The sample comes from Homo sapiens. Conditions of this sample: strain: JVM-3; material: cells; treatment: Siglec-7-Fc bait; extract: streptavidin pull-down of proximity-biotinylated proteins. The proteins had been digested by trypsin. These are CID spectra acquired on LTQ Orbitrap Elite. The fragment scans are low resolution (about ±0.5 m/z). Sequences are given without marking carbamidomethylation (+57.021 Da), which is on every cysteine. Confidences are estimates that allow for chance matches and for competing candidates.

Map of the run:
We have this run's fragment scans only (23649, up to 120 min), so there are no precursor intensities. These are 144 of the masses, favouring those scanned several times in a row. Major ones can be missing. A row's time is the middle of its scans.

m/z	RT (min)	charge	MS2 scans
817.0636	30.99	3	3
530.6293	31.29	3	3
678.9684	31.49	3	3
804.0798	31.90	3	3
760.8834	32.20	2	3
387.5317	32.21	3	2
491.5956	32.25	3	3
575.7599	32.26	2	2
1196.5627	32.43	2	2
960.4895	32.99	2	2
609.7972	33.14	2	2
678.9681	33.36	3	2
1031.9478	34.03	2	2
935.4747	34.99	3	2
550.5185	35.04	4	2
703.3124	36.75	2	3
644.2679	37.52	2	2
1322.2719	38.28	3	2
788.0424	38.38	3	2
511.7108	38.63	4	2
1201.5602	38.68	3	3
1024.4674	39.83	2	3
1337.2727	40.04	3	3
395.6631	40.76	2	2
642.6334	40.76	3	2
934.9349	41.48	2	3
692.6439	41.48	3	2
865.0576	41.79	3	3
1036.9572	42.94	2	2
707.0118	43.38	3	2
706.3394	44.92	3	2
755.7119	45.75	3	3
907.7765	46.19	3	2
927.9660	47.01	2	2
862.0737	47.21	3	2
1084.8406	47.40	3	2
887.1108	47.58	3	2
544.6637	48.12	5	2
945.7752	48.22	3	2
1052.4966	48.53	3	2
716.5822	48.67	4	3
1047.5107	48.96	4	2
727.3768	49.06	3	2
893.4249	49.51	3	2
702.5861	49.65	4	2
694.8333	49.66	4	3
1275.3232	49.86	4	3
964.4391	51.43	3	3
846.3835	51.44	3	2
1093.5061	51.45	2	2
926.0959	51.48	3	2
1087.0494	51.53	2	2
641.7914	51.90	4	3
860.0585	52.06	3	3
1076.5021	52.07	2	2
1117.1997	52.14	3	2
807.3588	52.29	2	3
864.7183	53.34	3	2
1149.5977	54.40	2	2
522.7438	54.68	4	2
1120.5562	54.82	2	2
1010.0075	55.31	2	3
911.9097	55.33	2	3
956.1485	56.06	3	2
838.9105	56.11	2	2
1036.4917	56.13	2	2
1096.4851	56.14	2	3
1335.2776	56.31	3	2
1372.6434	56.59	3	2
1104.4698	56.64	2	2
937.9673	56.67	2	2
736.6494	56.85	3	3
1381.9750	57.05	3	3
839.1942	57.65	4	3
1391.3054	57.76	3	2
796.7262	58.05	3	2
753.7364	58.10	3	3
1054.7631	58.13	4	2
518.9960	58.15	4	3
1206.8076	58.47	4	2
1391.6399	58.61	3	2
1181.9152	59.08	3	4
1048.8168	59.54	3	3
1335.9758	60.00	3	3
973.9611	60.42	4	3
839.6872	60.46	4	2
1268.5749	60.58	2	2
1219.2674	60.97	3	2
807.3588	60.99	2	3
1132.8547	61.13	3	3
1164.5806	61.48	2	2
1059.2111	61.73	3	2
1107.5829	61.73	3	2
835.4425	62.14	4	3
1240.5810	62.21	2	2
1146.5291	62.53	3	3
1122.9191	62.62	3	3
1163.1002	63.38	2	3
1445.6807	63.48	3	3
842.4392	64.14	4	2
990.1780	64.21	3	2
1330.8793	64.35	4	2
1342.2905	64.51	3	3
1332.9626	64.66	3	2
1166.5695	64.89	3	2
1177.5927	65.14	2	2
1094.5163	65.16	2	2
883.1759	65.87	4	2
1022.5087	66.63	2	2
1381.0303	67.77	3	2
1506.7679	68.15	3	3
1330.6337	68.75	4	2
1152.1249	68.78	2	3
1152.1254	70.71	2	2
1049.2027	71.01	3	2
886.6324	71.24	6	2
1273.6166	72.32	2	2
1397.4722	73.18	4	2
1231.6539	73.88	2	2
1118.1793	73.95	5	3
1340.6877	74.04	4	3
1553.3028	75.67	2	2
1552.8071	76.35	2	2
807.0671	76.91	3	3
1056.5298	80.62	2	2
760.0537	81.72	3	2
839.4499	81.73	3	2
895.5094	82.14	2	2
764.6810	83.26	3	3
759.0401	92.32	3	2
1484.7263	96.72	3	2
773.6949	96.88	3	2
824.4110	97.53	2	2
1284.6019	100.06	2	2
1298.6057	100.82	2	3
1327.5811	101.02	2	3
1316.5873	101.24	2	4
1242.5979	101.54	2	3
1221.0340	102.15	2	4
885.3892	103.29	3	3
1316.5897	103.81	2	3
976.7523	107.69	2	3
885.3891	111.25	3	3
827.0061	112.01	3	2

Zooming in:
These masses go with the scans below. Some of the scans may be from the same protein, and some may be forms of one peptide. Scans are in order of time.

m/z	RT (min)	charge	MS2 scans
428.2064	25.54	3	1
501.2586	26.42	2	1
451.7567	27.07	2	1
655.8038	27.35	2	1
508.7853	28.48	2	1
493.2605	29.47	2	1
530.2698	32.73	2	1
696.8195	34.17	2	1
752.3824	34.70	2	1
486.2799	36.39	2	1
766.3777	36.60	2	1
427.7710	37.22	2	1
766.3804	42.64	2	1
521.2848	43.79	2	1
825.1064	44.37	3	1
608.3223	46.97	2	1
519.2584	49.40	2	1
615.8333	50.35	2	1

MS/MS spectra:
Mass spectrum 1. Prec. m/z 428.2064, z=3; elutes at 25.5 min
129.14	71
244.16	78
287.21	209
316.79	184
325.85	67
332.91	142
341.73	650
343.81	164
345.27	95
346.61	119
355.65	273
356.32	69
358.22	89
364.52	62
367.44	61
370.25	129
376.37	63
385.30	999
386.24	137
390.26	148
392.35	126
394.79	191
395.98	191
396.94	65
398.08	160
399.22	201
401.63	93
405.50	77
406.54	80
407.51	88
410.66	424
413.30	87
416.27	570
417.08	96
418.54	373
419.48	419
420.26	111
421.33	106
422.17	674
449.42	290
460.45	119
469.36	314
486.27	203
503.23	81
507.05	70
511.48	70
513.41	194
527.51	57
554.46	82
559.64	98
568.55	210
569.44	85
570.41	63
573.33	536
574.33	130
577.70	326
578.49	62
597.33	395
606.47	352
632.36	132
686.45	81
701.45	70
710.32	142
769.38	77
Assignments:
* 287.21 = y5++
* 343.81 = y6++
* 355.65 = b7++
* 358.22 = y3+
* 390.26 = b8-H2O++
* 399.22 = b8++ or y7-H2O++
* 422.17 = parent-H2O+++
* 486.27 = y4+
* 573.33 = y5+
* 574.33 = y5+ isotope
* 577.70 = y10++
* 597.33 = b6+
* 606.47 = y11++
* 686.45 = y6+
* 710.32 = b7+
Possible sequences:
  AGDHSELSQNPK: 99%
From: CMRF35-like molecule 8 (CD300A, Q9UGN4)

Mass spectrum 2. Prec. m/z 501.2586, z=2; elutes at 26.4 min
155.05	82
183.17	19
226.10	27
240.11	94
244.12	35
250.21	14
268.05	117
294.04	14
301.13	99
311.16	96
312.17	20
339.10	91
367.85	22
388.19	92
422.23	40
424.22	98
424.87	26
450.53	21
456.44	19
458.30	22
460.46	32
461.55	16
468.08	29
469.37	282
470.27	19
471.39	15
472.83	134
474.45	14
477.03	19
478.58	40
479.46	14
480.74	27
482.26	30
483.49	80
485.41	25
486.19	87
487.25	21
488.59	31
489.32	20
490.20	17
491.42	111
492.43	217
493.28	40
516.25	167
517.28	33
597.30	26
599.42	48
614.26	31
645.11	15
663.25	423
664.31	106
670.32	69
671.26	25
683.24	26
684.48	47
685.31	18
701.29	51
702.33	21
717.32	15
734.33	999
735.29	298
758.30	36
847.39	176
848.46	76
Assignments:
* 155.05 = b2+
* 226.10 = y2-H2O+
* 240.11 = a3+
* 244.12 = y2+
* 268.05 = b3+
* 301.13 = y3+
* 311.16 = a4+
* 339.10 = b4+
* 388.19 = y4+
* 424.22 = y8++
* 472.83 = y9++
* 486.19 = b5+
* 487.25 = b5+ isotope
* 492.43 = parent-H2O++
* 516.25 = y5+
* 517.28 = y5+ isotope
* 597.30 = b6-NH3+
* 614.26 = b6+
* 663.25 = y6+
* 664.31 = y6+ isotope
* 683.24 = b7-H2O+
* 701.29 = b7+
* 702.33 = b7+ isotope
* 734.33 = y7+
* 735.29 = y7+ isotope
* 758.30 = b8+
* 847.39 = y8+
* 848.46 = y8+ isotope
Possible sequences:
  GPIAM[+15.9949]QSGPK: 99%
From: B-lymphocyte antigen CD20 (MS4A1, P11836)

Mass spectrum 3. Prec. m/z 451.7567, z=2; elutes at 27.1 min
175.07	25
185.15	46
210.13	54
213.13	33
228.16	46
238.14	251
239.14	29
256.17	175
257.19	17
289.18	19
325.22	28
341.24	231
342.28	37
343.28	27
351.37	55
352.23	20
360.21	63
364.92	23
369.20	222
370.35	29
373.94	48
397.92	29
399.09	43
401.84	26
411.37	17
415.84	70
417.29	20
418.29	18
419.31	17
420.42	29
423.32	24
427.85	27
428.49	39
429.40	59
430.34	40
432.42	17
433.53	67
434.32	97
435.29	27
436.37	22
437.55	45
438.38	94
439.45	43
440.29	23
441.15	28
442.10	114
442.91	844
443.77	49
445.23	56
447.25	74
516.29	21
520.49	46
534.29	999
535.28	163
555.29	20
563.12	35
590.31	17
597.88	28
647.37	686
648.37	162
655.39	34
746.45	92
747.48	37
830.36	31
Assignments:
* 175.07 = y1+
* 228.16 = a2+
* 238.14 = b2-H2O+
* 256.17 = b2+
* 289.18 = y2+
* 341.24 = a3+
* 360.21 = y3+
* 369.20 = b3+
* 370.35 = b3+ isotope
* 438.38 = b4-H2O+
* 442.91 = parent-H2O++
* 447.25 = y4+
* 516.29 = y5-H2O+
* 534.29 = y5+
* 535.28 = y5+ isotope
* 647.37 = y6+
* 648.37 = y6+ isotope
* 746.45 = y7+
* 747.48 = y7+ isotope
Possible sequences:
  [+27.9949]-KVISSANR: 80%
  K[+27.9949]VISSANR: 10%
These differ only in where the modification sits.
From: Large ribosomal subunit protein uL2 (RPL8, P62917)

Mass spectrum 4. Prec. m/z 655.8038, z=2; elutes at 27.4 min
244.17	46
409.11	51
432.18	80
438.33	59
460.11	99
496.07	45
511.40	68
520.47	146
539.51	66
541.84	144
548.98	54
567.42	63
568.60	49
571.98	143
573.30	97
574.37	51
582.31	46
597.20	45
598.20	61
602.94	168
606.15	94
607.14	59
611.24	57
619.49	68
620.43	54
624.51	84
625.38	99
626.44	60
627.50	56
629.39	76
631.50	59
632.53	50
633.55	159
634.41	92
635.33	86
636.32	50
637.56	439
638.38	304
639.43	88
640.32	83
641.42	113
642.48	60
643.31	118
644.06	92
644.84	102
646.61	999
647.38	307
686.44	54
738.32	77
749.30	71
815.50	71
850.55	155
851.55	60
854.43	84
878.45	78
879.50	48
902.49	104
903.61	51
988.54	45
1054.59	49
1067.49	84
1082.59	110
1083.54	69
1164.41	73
Assignments: no assignments
Possible sequences: no peptide assigned

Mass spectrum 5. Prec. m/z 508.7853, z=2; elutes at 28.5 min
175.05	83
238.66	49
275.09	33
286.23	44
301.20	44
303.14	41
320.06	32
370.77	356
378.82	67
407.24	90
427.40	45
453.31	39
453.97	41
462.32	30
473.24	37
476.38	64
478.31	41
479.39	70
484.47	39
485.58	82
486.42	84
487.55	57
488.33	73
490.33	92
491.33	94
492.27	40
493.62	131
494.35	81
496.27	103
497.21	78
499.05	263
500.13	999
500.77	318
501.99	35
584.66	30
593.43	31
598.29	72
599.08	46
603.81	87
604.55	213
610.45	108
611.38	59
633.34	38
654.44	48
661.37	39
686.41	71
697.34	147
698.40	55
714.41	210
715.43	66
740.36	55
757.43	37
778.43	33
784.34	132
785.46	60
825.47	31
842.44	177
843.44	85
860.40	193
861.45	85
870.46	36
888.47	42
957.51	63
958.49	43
Assignments:
* 175.05 = y1+
* 286.23 = y2-NH3+
* 320.06 = b2+
* 407.24 = b3+
* 486.42 = b4-H2O+
* 496.27 = y4-NH3+
* 500.13 = parent-H2O++
* 500.77 = parent-NH3++
* 610.45 = y5+
* 686.41 = a6+
* 697.34 = y6+ or b6-NH3+
* 714.41 = b6+
* 715.43 = b6+ isotope
* 825.47 = b7-NH3+
* 842.44 = b7+
* 843.44 = b7+ isotope
* 860.40 = y7+
* 861.45 = y7+ isotope
Possible sequences:
  RYSPPIQR: 90%
From: Serine/arginine repetitive matrix protein 1 (SRRM1, Q8IYB3)

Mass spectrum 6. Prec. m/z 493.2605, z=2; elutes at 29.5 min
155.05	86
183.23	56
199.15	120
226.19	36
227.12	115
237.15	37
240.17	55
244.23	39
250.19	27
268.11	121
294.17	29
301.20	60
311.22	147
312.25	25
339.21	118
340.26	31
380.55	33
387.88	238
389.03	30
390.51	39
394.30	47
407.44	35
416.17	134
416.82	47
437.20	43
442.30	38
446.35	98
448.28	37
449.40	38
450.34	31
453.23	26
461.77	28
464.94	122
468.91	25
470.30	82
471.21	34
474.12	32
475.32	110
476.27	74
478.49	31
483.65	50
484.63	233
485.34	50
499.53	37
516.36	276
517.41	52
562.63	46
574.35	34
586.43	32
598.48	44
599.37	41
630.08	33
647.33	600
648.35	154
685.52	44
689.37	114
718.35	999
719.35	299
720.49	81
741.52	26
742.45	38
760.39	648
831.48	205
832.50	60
Compared with scan 2, this peptide measures about 16.00 Da lighter. Shared peaks include scan 2's b2+, b3+, b4+, y2+, y3+ and y5+. Shifted by that mass: that scan's b5+ to 470.30, b8+ to 742.45, y6+ to 647.33, y7+ to 718.35, y8+ to 831.48.
Assignments:
* 155.05 = b2+
* 226.19 = y2-H2O+
* 227.12 = y2-NH3+
* 240.17 = a3+
* 244.23 = y2+
* 250.19 = b3-H2O+
* 268.11 = b3+
* 301.20 = y3+
* 311.22 = a4+
* 339.21 = b4+
* 416.17 = y8++
* 442.30 = a5+
* 464.94 = y9++
* 470.30 = b5+
* 471.21 = b5+ isotope
* 516.36 = y5+
* 517.41 = y5+ isotope
* 647.33 = y6+
* 648.35 = y6+ isotope
* 718.35 = y7+
* 719.35 = y7+ isotope
* 742.45 = b8+
* 831.48 = y8+
* 832.50 = y8+ isotope
Possible sequences:
  GPIAMQSGPK: 99%
From: B-lymphocyte antigen CD20 (MS4A1, P11836)

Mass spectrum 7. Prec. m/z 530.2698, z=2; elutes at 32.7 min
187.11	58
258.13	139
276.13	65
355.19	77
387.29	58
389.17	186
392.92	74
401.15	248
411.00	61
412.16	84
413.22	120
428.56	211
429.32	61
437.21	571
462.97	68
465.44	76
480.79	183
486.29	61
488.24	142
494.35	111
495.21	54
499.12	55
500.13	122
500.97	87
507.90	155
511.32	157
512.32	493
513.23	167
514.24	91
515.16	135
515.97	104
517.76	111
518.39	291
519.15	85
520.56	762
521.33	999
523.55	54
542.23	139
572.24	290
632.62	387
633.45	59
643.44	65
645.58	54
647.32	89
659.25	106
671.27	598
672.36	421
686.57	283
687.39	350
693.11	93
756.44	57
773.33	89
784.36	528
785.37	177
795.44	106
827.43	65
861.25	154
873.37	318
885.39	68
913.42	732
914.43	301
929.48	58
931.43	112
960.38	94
Assignments:
* 258.13 = y2-H2O+
* 276.13 = y2+
* 389.17 = y3+
* 413.22 = b3+
* 518.39 = y4+
* 521.33 = parent-H2O++
* 542.23 = b4+
* 647.32 = y5+
* 671.27 = b5+
* 756.44 = a6+
* 784.36 = b6+
* 785.37 = b6+ isotope
* 885.39 = a7+
* 913.42 = b7+
* 914.43 = b7+ isotope
Possible sequences:
  [+27.9949]-RVEEELEK: 45%
From: Arginine and glutamate-rich protein 1 (ARGLU1, Q9NWB6), if the peptide is right

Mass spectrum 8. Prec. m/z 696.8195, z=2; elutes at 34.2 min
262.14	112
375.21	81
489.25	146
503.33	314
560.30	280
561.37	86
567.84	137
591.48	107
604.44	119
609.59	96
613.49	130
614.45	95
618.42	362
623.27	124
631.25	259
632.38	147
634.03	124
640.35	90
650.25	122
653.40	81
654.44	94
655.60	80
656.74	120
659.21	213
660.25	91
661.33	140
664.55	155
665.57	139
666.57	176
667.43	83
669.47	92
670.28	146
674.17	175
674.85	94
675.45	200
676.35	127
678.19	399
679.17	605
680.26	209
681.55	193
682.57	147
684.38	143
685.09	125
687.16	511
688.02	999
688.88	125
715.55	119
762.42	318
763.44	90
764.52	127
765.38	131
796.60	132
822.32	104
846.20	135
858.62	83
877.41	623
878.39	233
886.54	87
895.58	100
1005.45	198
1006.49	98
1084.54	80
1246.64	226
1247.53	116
Assignments:
* 262.14 = y2+
* 375.21 = y3+
* 489.25 = y4+
* 503.33 = y8++
* 567.84 = y9++
* 618.42 = y10++
* 631.25 = b5+
* 688.02 = parent-H2O++
* 762.42 = y6+
* 763.44 = y6+ isotope
* 877.41 = y7+
* 878.39 = y7+ isotope
* 1005.45 = y8+
* 1006.49 = y8+ isotope
* 1246.64 = b10+
* 1247.53 = b10+ isotope
Possible sequences:
  [+27.9949]-ETEKDCLNLDK: 75%
  ET[+27.9949]EKDCLNLDK: 10%
These differ only in where the modification sits.
From: Receptor-type tyrosine-protein phosphatase C (PTPRC, P08575)

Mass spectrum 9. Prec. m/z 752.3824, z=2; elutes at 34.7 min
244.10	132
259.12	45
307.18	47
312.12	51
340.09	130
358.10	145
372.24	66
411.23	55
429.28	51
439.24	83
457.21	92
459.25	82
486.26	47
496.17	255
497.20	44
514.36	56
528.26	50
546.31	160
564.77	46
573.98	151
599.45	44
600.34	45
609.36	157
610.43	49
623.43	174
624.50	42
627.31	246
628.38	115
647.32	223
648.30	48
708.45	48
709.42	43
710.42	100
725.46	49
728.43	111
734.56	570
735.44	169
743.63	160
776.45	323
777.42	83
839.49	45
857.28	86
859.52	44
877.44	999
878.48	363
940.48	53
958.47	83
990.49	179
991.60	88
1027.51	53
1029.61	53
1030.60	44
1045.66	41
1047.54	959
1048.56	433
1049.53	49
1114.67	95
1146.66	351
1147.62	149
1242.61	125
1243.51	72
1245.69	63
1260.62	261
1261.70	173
Assignments:
* 244.10 = y2+
* 259.12 = b2+
* 340.09 = b3-H2O+
* 358.10 = b3+
* 372.24 = y3+
* 429.28 = a4+
* 439.24 = b4-H2O+
* 457.21 = b4+
* 459.25 = y4+
* 486.26 = a5+
* 496.17 = b5-H2O+
* 514.36 = b5+
* 528.26 = y5-H2O+
* 546.31 = y5+
* 564.77 = y11-H2O++
* 573.98 = y11++
* 599.45 = a6+
* 609.36 = b6-H2O+
* 610.43 = b6-H2O+ isotope
* 623.43 = y12++
* 627.31 = b6+
* 628.38 = b6+ isotope
* 647.32 = y6+
* 648.30 = y6+ isotope
* 710.42 = b7-H2O+
* 728.43 = b7+
* 743.63 = parent-H2O++
* 776.45 = y7+
* 777.42 = y7+ isotope
* 839.49 = b8-H2O+
* 859.52 = y8-H2O+
* 877.44 = y8+
* 878.48 = y8+ isotope
* 940.48 = b9-H2O+
* 958.47 = b9+
* 990.49 = y9+
* 991.60 = y9+ isotope
* 1027.51 = b10-H2O+
* 1029.61 = y10-H2O+
* 1045.66 = b10+
* 1047.54 = y10+
* 1048.56 = y10+ isotope
* 1146.66 = y11+
* 1147.62 = y11+ isotope
* 1242.61 = b12-H2O+
* 1245.69 = y12+
* 1260.62 = b12+
* 1261.70 = b12+ isotope
Possible sequences:
  EEVVGLTETSSQPK: 99%
From: B-lymphocyte antigen CD20 (MS4A1, P11836)

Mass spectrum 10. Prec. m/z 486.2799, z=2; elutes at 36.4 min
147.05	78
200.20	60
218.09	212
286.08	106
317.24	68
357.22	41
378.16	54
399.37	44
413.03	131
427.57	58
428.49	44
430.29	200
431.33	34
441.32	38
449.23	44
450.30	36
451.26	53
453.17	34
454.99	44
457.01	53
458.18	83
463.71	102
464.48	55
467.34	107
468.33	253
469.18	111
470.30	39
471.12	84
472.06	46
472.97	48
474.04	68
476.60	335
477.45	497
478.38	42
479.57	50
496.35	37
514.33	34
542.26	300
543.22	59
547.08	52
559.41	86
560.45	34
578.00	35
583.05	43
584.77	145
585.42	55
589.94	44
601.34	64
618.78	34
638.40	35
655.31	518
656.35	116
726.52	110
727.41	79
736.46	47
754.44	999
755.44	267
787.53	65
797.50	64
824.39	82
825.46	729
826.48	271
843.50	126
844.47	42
Assignments:
* 147.05 = y1+
* 200.20 = y2-H2O+
* 218.09 = y2+
* 317.24 = y3+
* 430.29 = y4+
* 431.33 = y4+ isotope
* 477.45 = parent-H2O++
* 542.26 = b4+
* 543.22 = b4+ isotope
* 559.41 = y5+
* 560.45 = y5+ isotope
* 638.40 = b5-NH3+
* 655.31 = b5+
* 656.35 = b5+ isotope
* 736.46 = b6-H2O+
* 754.44 = b6+
* 755.44 = b6+ isotope
* 787.53 = y7+
* 825.46 = b7+
* 826.48 = b7+ isotope
Possible sequences:
  [+27.9949]-RVEELVAK: 85%
From: Arginine and glutamate-rich protein 1 (ARGLU1, Q9NWB6)

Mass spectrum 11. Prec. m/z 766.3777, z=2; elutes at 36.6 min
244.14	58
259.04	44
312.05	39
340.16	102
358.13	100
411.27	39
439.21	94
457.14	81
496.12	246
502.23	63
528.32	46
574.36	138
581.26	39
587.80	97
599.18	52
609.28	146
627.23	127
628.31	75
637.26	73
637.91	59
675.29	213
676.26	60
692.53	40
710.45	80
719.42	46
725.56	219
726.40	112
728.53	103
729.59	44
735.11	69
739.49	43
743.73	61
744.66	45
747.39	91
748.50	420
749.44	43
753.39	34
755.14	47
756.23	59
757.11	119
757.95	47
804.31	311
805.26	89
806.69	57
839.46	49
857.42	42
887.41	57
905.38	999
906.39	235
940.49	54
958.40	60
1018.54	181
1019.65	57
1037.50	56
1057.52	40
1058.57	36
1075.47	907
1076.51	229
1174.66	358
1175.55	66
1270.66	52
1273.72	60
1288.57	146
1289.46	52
Assignments:
* 244.14 = y2+
* 259.04 = b2+
* 340.16 = b3-H2O+
* 358.13 = b3+
* 439.21 = b4-H2O+
* 457.14 = b4+
* 496.12 = b5-H2O+
* 574.36 = y5+
* 587.80 = y11++
* 609.28 = b6-H2O+
* 627.23 = b6+
* 637.26 = y12++
* 675.29 = y6+
* 676.26 = y6+ isotope
* 710.45 = b7-H2O+
* 757.11 = parent-H2O++
* 804.31 = y7+
* 805.26 = y7+ isotope
* 839.46 = b8-H2O+
* 857.42 = b8+
* 887.41 = y8-H2O+
* 905.38 = y8+
* 906.39 = y8+ isotope
* 940.49 = b9-H2O+
* 958.40 = b9+
* 1018.54 = y9+
* 1019.65 = y9+ isotope
* 1057.52 = y10-H2O+
* 1075.47 = y10+
* 1076.51 = y10+ isotope
* 1174.66 = y11+
* 1175.55 = y11+ isotope
* 1270.66 = b12-H2O+
* 1273.72 = y12+
* 1288.57 = b12+
* 1289.46 = b12+ isotope
Possible sequences:
  EEVVGLTETS[+27.9949]SQPK: 45%
  EEVVGLTETSS[+27.9949]QPK: 40%
These differ only in where the modification sits.
From: B-lymphocyte antigen CD20 (MS4A1, P11836)

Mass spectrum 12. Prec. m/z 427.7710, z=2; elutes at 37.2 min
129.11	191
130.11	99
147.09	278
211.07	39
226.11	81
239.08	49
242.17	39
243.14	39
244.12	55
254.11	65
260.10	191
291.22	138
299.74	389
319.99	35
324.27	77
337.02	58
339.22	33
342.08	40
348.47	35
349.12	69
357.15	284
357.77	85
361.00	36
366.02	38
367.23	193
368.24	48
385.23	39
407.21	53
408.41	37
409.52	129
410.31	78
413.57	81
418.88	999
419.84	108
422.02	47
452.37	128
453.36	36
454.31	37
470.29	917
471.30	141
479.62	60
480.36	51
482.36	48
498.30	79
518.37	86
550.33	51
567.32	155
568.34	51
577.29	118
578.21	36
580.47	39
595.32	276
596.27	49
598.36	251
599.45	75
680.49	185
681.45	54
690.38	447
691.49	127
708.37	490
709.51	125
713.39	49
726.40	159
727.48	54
Assignments: no assignments
Possible sequences: no confident match

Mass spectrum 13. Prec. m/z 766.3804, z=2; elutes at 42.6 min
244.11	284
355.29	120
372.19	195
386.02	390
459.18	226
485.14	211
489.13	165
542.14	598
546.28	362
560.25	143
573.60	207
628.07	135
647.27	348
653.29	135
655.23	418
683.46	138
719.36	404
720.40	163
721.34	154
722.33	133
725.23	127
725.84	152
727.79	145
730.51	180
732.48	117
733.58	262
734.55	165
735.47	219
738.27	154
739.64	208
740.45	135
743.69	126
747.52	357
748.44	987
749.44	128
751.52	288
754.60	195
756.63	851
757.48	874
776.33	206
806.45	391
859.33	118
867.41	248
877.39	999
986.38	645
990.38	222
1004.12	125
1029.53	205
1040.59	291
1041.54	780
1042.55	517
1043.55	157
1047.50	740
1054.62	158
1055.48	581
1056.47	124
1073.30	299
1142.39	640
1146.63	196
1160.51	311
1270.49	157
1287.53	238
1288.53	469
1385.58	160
Compared with scan 9, this peptide measures about 28.00 Da heavier. The peaks in common include that scan's y4+, y5+, y6+, y7+, y8+, y9+, y10+ and y11+. Moved by the same mass: scan 9's b3+ to 386.02, b4+ to 485.14, b5+ to 542.14, b6+ to 655.23, b9+ to 986.38.
Assignments:
* 244.11 = y2+
* 372.19 = y3+
* 386.02 = b3+
* 459.18 = y4+
* 485.14 = b4+
* 542.14 = b5+
* 546.28 = y5+
* 647.27 = y6+
* 655.23 = b6+
* 738.27 = b7-H2O+
* 757.48 = parent-H2O++
* 776.33 = y7+
* 859.33 = y8-H2O+
* 867.41 = b8-H2O+
* 877.39 = y8+
* 986.38 = b9+
* 990.38 = y9+
* 1047.50 = y10+
* 1073.30 = b10+
* 1146.63 = y11+
* 1160.51 = b11+
* 1270.49 = b12-H2O+
* 1288.53 = b12+
* 1385.58 = b13+
Possible sequences:
  [+27.9949]-EEVVGLTETSSQPK: 90%
From: B-lymphocyte antigen CD20 (MS4A1, P11836)

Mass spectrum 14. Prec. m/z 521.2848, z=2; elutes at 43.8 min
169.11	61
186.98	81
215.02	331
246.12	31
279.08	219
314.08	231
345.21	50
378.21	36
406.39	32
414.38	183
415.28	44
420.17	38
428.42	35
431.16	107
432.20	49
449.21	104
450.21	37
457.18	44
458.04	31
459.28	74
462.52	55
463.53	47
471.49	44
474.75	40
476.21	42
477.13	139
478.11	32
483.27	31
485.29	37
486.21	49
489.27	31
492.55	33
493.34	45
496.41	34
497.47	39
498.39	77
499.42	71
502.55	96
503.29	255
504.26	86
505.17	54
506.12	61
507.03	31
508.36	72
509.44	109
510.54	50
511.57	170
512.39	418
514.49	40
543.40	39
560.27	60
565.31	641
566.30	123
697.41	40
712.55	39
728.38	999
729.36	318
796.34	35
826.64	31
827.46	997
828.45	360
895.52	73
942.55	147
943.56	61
Assignments:
* 186.98 = a2+
* 215.02 = b2+
* 246.12 = y2+
* 314.08 = b3+
* 345.21 = y3+
* 414.38 = y7++
* 449.21 = a4+
* 459.28 = b4-H2O+
* 477.13 = b4+
* 478.11 = b4+ isotope
* 508.36 = y4+
* 512.39 = parent-H2O++
* 565.31 = y5+
* 566.30 = y5+ isotope
* 697.41 = b6+
* 728.38 = y6+
* 729.36 = y6+ isotope
* 796.34 = b7+
* 827.46 = y7+
* 828.45 = y7+ isotope
* 895.52 = b8+
* 942.55 = y8+
* 943.56 = y8+ isotope
Possible sequences:
  VDVYGYVVK: 99%
From: Receptor-type tyrosine-protein phosphatase C (PTPRC, P08575)

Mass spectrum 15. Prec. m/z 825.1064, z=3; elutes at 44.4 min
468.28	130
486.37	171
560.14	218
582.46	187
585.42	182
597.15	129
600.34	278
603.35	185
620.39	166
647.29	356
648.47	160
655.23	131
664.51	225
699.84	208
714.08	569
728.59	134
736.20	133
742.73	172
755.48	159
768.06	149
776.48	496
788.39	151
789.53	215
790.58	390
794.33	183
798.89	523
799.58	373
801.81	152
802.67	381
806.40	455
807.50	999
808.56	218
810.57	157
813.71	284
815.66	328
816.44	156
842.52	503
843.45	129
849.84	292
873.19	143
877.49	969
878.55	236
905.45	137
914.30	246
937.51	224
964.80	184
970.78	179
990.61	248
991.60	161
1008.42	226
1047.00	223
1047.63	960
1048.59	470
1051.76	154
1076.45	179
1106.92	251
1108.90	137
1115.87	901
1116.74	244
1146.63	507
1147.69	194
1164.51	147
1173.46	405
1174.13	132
Relative to scan 9, this peptide measures about 969.55 Da heavier. Recurring here: scan 9's y6+, y7+, y8+, y9+, y10+ and y11+.
Assignments:
* 582.46 = b5-H2O+ or y16+++
* 600.34 = b5+
* 647.29 = y6+
* 648.47 = y6+ isotope
* 664.51 = b11++
* 714.08 = b12++
* 742.73 = b13++
* 776.48 = y7+
* 798.89 = b14++
* 842.52 = b7+
* 843.45 = b7+ isotope
* 873.19 = y16++
* 877.49 = y8+
* 878.55 = y8+ isotope
* 914.30 = b16++
* 937.51 = y17++
* 964.80 = b17++
* 990.61 = y9+
* 991.60 = y9+ isotope
* 1047.63 = y10+
* 1048.59 = y10+ isotope
* 1051.76 = b19++
* 1108.90 = y20++
* 1115.87 = b20++
* 1146.63 = y11+
* 1147.69 = y11+ isotope
* 1173.46 = y21++
Possible sequences:
  KEQTIEIKEEVVGLTETSSQPK: 99%
From: B-lymphocyte antigen CD20 (MS4A1, P11836)

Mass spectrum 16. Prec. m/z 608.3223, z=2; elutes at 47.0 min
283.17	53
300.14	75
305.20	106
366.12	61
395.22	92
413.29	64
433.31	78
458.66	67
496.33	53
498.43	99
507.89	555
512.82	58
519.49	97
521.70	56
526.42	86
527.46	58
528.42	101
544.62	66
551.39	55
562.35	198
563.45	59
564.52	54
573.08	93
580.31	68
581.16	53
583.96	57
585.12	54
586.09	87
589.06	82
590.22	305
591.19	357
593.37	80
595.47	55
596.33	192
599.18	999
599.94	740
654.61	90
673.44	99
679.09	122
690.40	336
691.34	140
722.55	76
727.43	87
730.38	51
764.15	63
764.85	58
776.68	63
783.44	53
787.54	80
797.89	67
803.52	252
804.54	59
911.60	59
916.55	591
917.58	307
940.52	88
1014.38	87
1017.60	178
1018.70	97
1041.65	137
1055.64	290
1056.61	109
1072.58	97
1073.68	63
Assignments:
* 300.14 = b3+
* 395.22 = y3-H2O+ or b4-H2O+
* 599.18 = parent-H2O++
* 803.52 = b7+ or y6+
* 916.55 = y7+
* 917.58 = y7+ isotope
* 940.52 = b8+
* 1041.65 = b9+
Possible sequences:
  VTVLVMCHTR: 99%
From: ATP-dependent RNA helicase DDX39A (DDX39A, O00148)

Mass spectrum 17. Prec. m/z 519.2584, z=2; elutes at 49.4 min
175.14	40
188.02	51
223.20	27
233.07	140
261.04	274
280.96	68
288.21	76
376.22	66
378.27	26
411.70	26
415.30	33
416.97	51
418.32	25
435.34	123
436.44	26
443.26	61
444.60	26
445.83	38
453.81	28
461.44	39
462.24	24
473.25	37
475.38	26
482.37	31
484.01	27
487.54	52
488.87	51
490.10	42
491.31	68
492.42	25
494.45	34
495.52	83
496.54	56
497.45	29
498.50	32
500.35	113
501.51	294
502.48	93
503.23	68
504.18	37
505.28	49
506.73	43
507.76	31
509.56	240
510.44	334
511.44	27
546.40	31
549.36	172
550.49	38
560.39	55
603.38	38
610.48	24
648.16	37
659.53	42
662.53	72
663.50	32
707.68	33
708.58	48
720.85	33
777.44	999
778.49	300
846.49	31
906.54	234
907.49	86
Assignments:
* 175.14 = y1+
* 233.07 = a2+
* 261.04 = b2+
* 288.21 = y2+
* 376.22 = b3+
* 418.32 = y3-NH3+
* 435.34 = y3+
* 436.44 = y3+ isotope
* 510.44 = parent-H2O++
* 549.36 = y4+
* 550.49 = y4+ isotope
* 603.38 = b5+
* 662.53 = y5+
* 663.50 = y5+ isotope
* 777.44 = y6+
* 778.49 = y6+ isotope
* 846.49 = b7-NH3+
* 906.54 = y7+
* 907.49 = y7+ isotope
Possible sequences:
  MES[+27.9949]LNFIR: 90%
From: B-lymphocyte antigen CD20 (MS4A1, P11836)

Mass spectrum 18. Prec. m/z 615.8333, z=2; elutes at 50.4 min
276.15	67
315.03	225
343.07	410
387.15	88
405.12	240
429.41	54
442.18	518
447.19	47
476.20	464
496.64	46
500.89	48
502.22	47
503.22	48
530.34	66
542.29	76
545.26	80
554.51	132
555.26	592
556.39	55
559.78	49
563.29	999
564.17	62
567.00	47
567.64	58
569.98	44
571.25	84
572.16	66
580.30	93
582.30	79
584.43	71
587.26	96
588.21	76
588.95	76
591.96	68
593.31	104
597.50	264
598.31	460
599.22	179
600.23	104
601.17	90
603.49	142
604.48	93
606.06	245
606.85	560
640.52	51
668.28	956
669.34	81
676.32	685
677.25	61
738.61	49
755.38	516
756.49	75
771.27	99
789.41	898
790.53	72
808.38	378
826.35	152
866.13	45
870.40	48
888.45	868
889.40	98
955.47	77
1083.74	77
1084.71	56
Assignments:
* 276.15 = y2+
* 315.03 = a3+
* 343.07 = b3+
* 387.15 = y3-H2O+
* 405.12 = y3+
* 442.18 = b4+
* 476.20 = y4+
* 545.26 = y5-H2O+
* 555.26 = b5+
* 556.39 = b5+ isotope
* 563.29 = y5+
* 564.17 = y5+ isotope
* 606.85 = parent-H2O++
* 668.28 = b6+
* 669.34 = b6+ isotope
* 676.32 = y6+
* 677.25 = y6+ isotope
* 755.38 = b7+
* 756.49 = b7+ isotope
* 789.41 = y7+
* 790.53 = y7+ isotope
* 808.38 = b8-H2O+
* 826.35 = b8+
* 870.40 = y8-H2O+
* 888.45 = y8+
* 889.40 = y8+ isotope
* 955.47 = b9+
Possible sequences:
  [+27.9949]-SNIVLLSAEEK: 90%
From: B-lymphocyte antigen CD20 (MS4A1, P11836)

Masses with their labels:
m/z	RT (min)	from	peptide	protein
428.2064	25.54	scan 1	AGDHSELSQNPK	CD300A
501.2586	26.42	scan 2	GPIAM[+15.9949]QSGPK	MS4A1
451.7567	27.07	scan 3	[+27.9949]-KVISSANR (site uncertain)	RPL8
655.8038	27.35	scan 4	unlabelled	-
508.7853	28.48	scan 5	RYSPPIQR	SRRM1
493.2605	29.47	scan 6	GPIAMQSGPK	MS4A1
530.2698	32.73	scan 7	[+27.9949]-RVEEELEK (only a guess)	ARGLU1, if the peptide is right
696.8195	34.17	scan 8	[+27.9949]-ETEKDCLNLDK (site uncertain)	PTPRC
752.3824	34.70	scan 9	EEVVGLTETSSQPK	MS4A1
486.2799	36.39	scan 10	[+27.9949]-RVEELVAK	ARGLU1
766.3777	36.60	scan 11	EEVVGLTETS[+27.9949]SQPK (site uncertain)	MS4A1
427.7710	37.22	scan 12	unlabelled	-
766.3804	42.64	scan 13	[+27.9949]-EEVVGLTETSSQPK	MS4A1
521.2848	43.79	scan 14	VDVYGYVVK	PTPRC
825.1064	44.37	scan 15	KEQTIEIKEEVVGLTETSSQPK	MS4A1
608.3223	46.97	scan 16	VTVLVMCHTR	DDX39A
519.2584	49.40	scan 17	MES[+27.9949]LNFIR	MS4A1
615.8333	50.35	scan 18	[+27.9949]-SNIVLLSAEEK	MS4A1

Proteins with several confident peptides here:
- Scans 2, 6, 9, 11, 13, 15, 17 and 18: 5 peptides of B-lymphocyte antigen CD20 (MS4A1, P11836). These scans cover residues 19-28, 149-156 and 225-257 of its 297 residues.
- Scans 8 and 14: 2 peptides of Receptor-type tyrosine-protein phosphatase C (PTPRC, P08575). These scans cover residues 429-439 and 879-887 of its 1306 residues.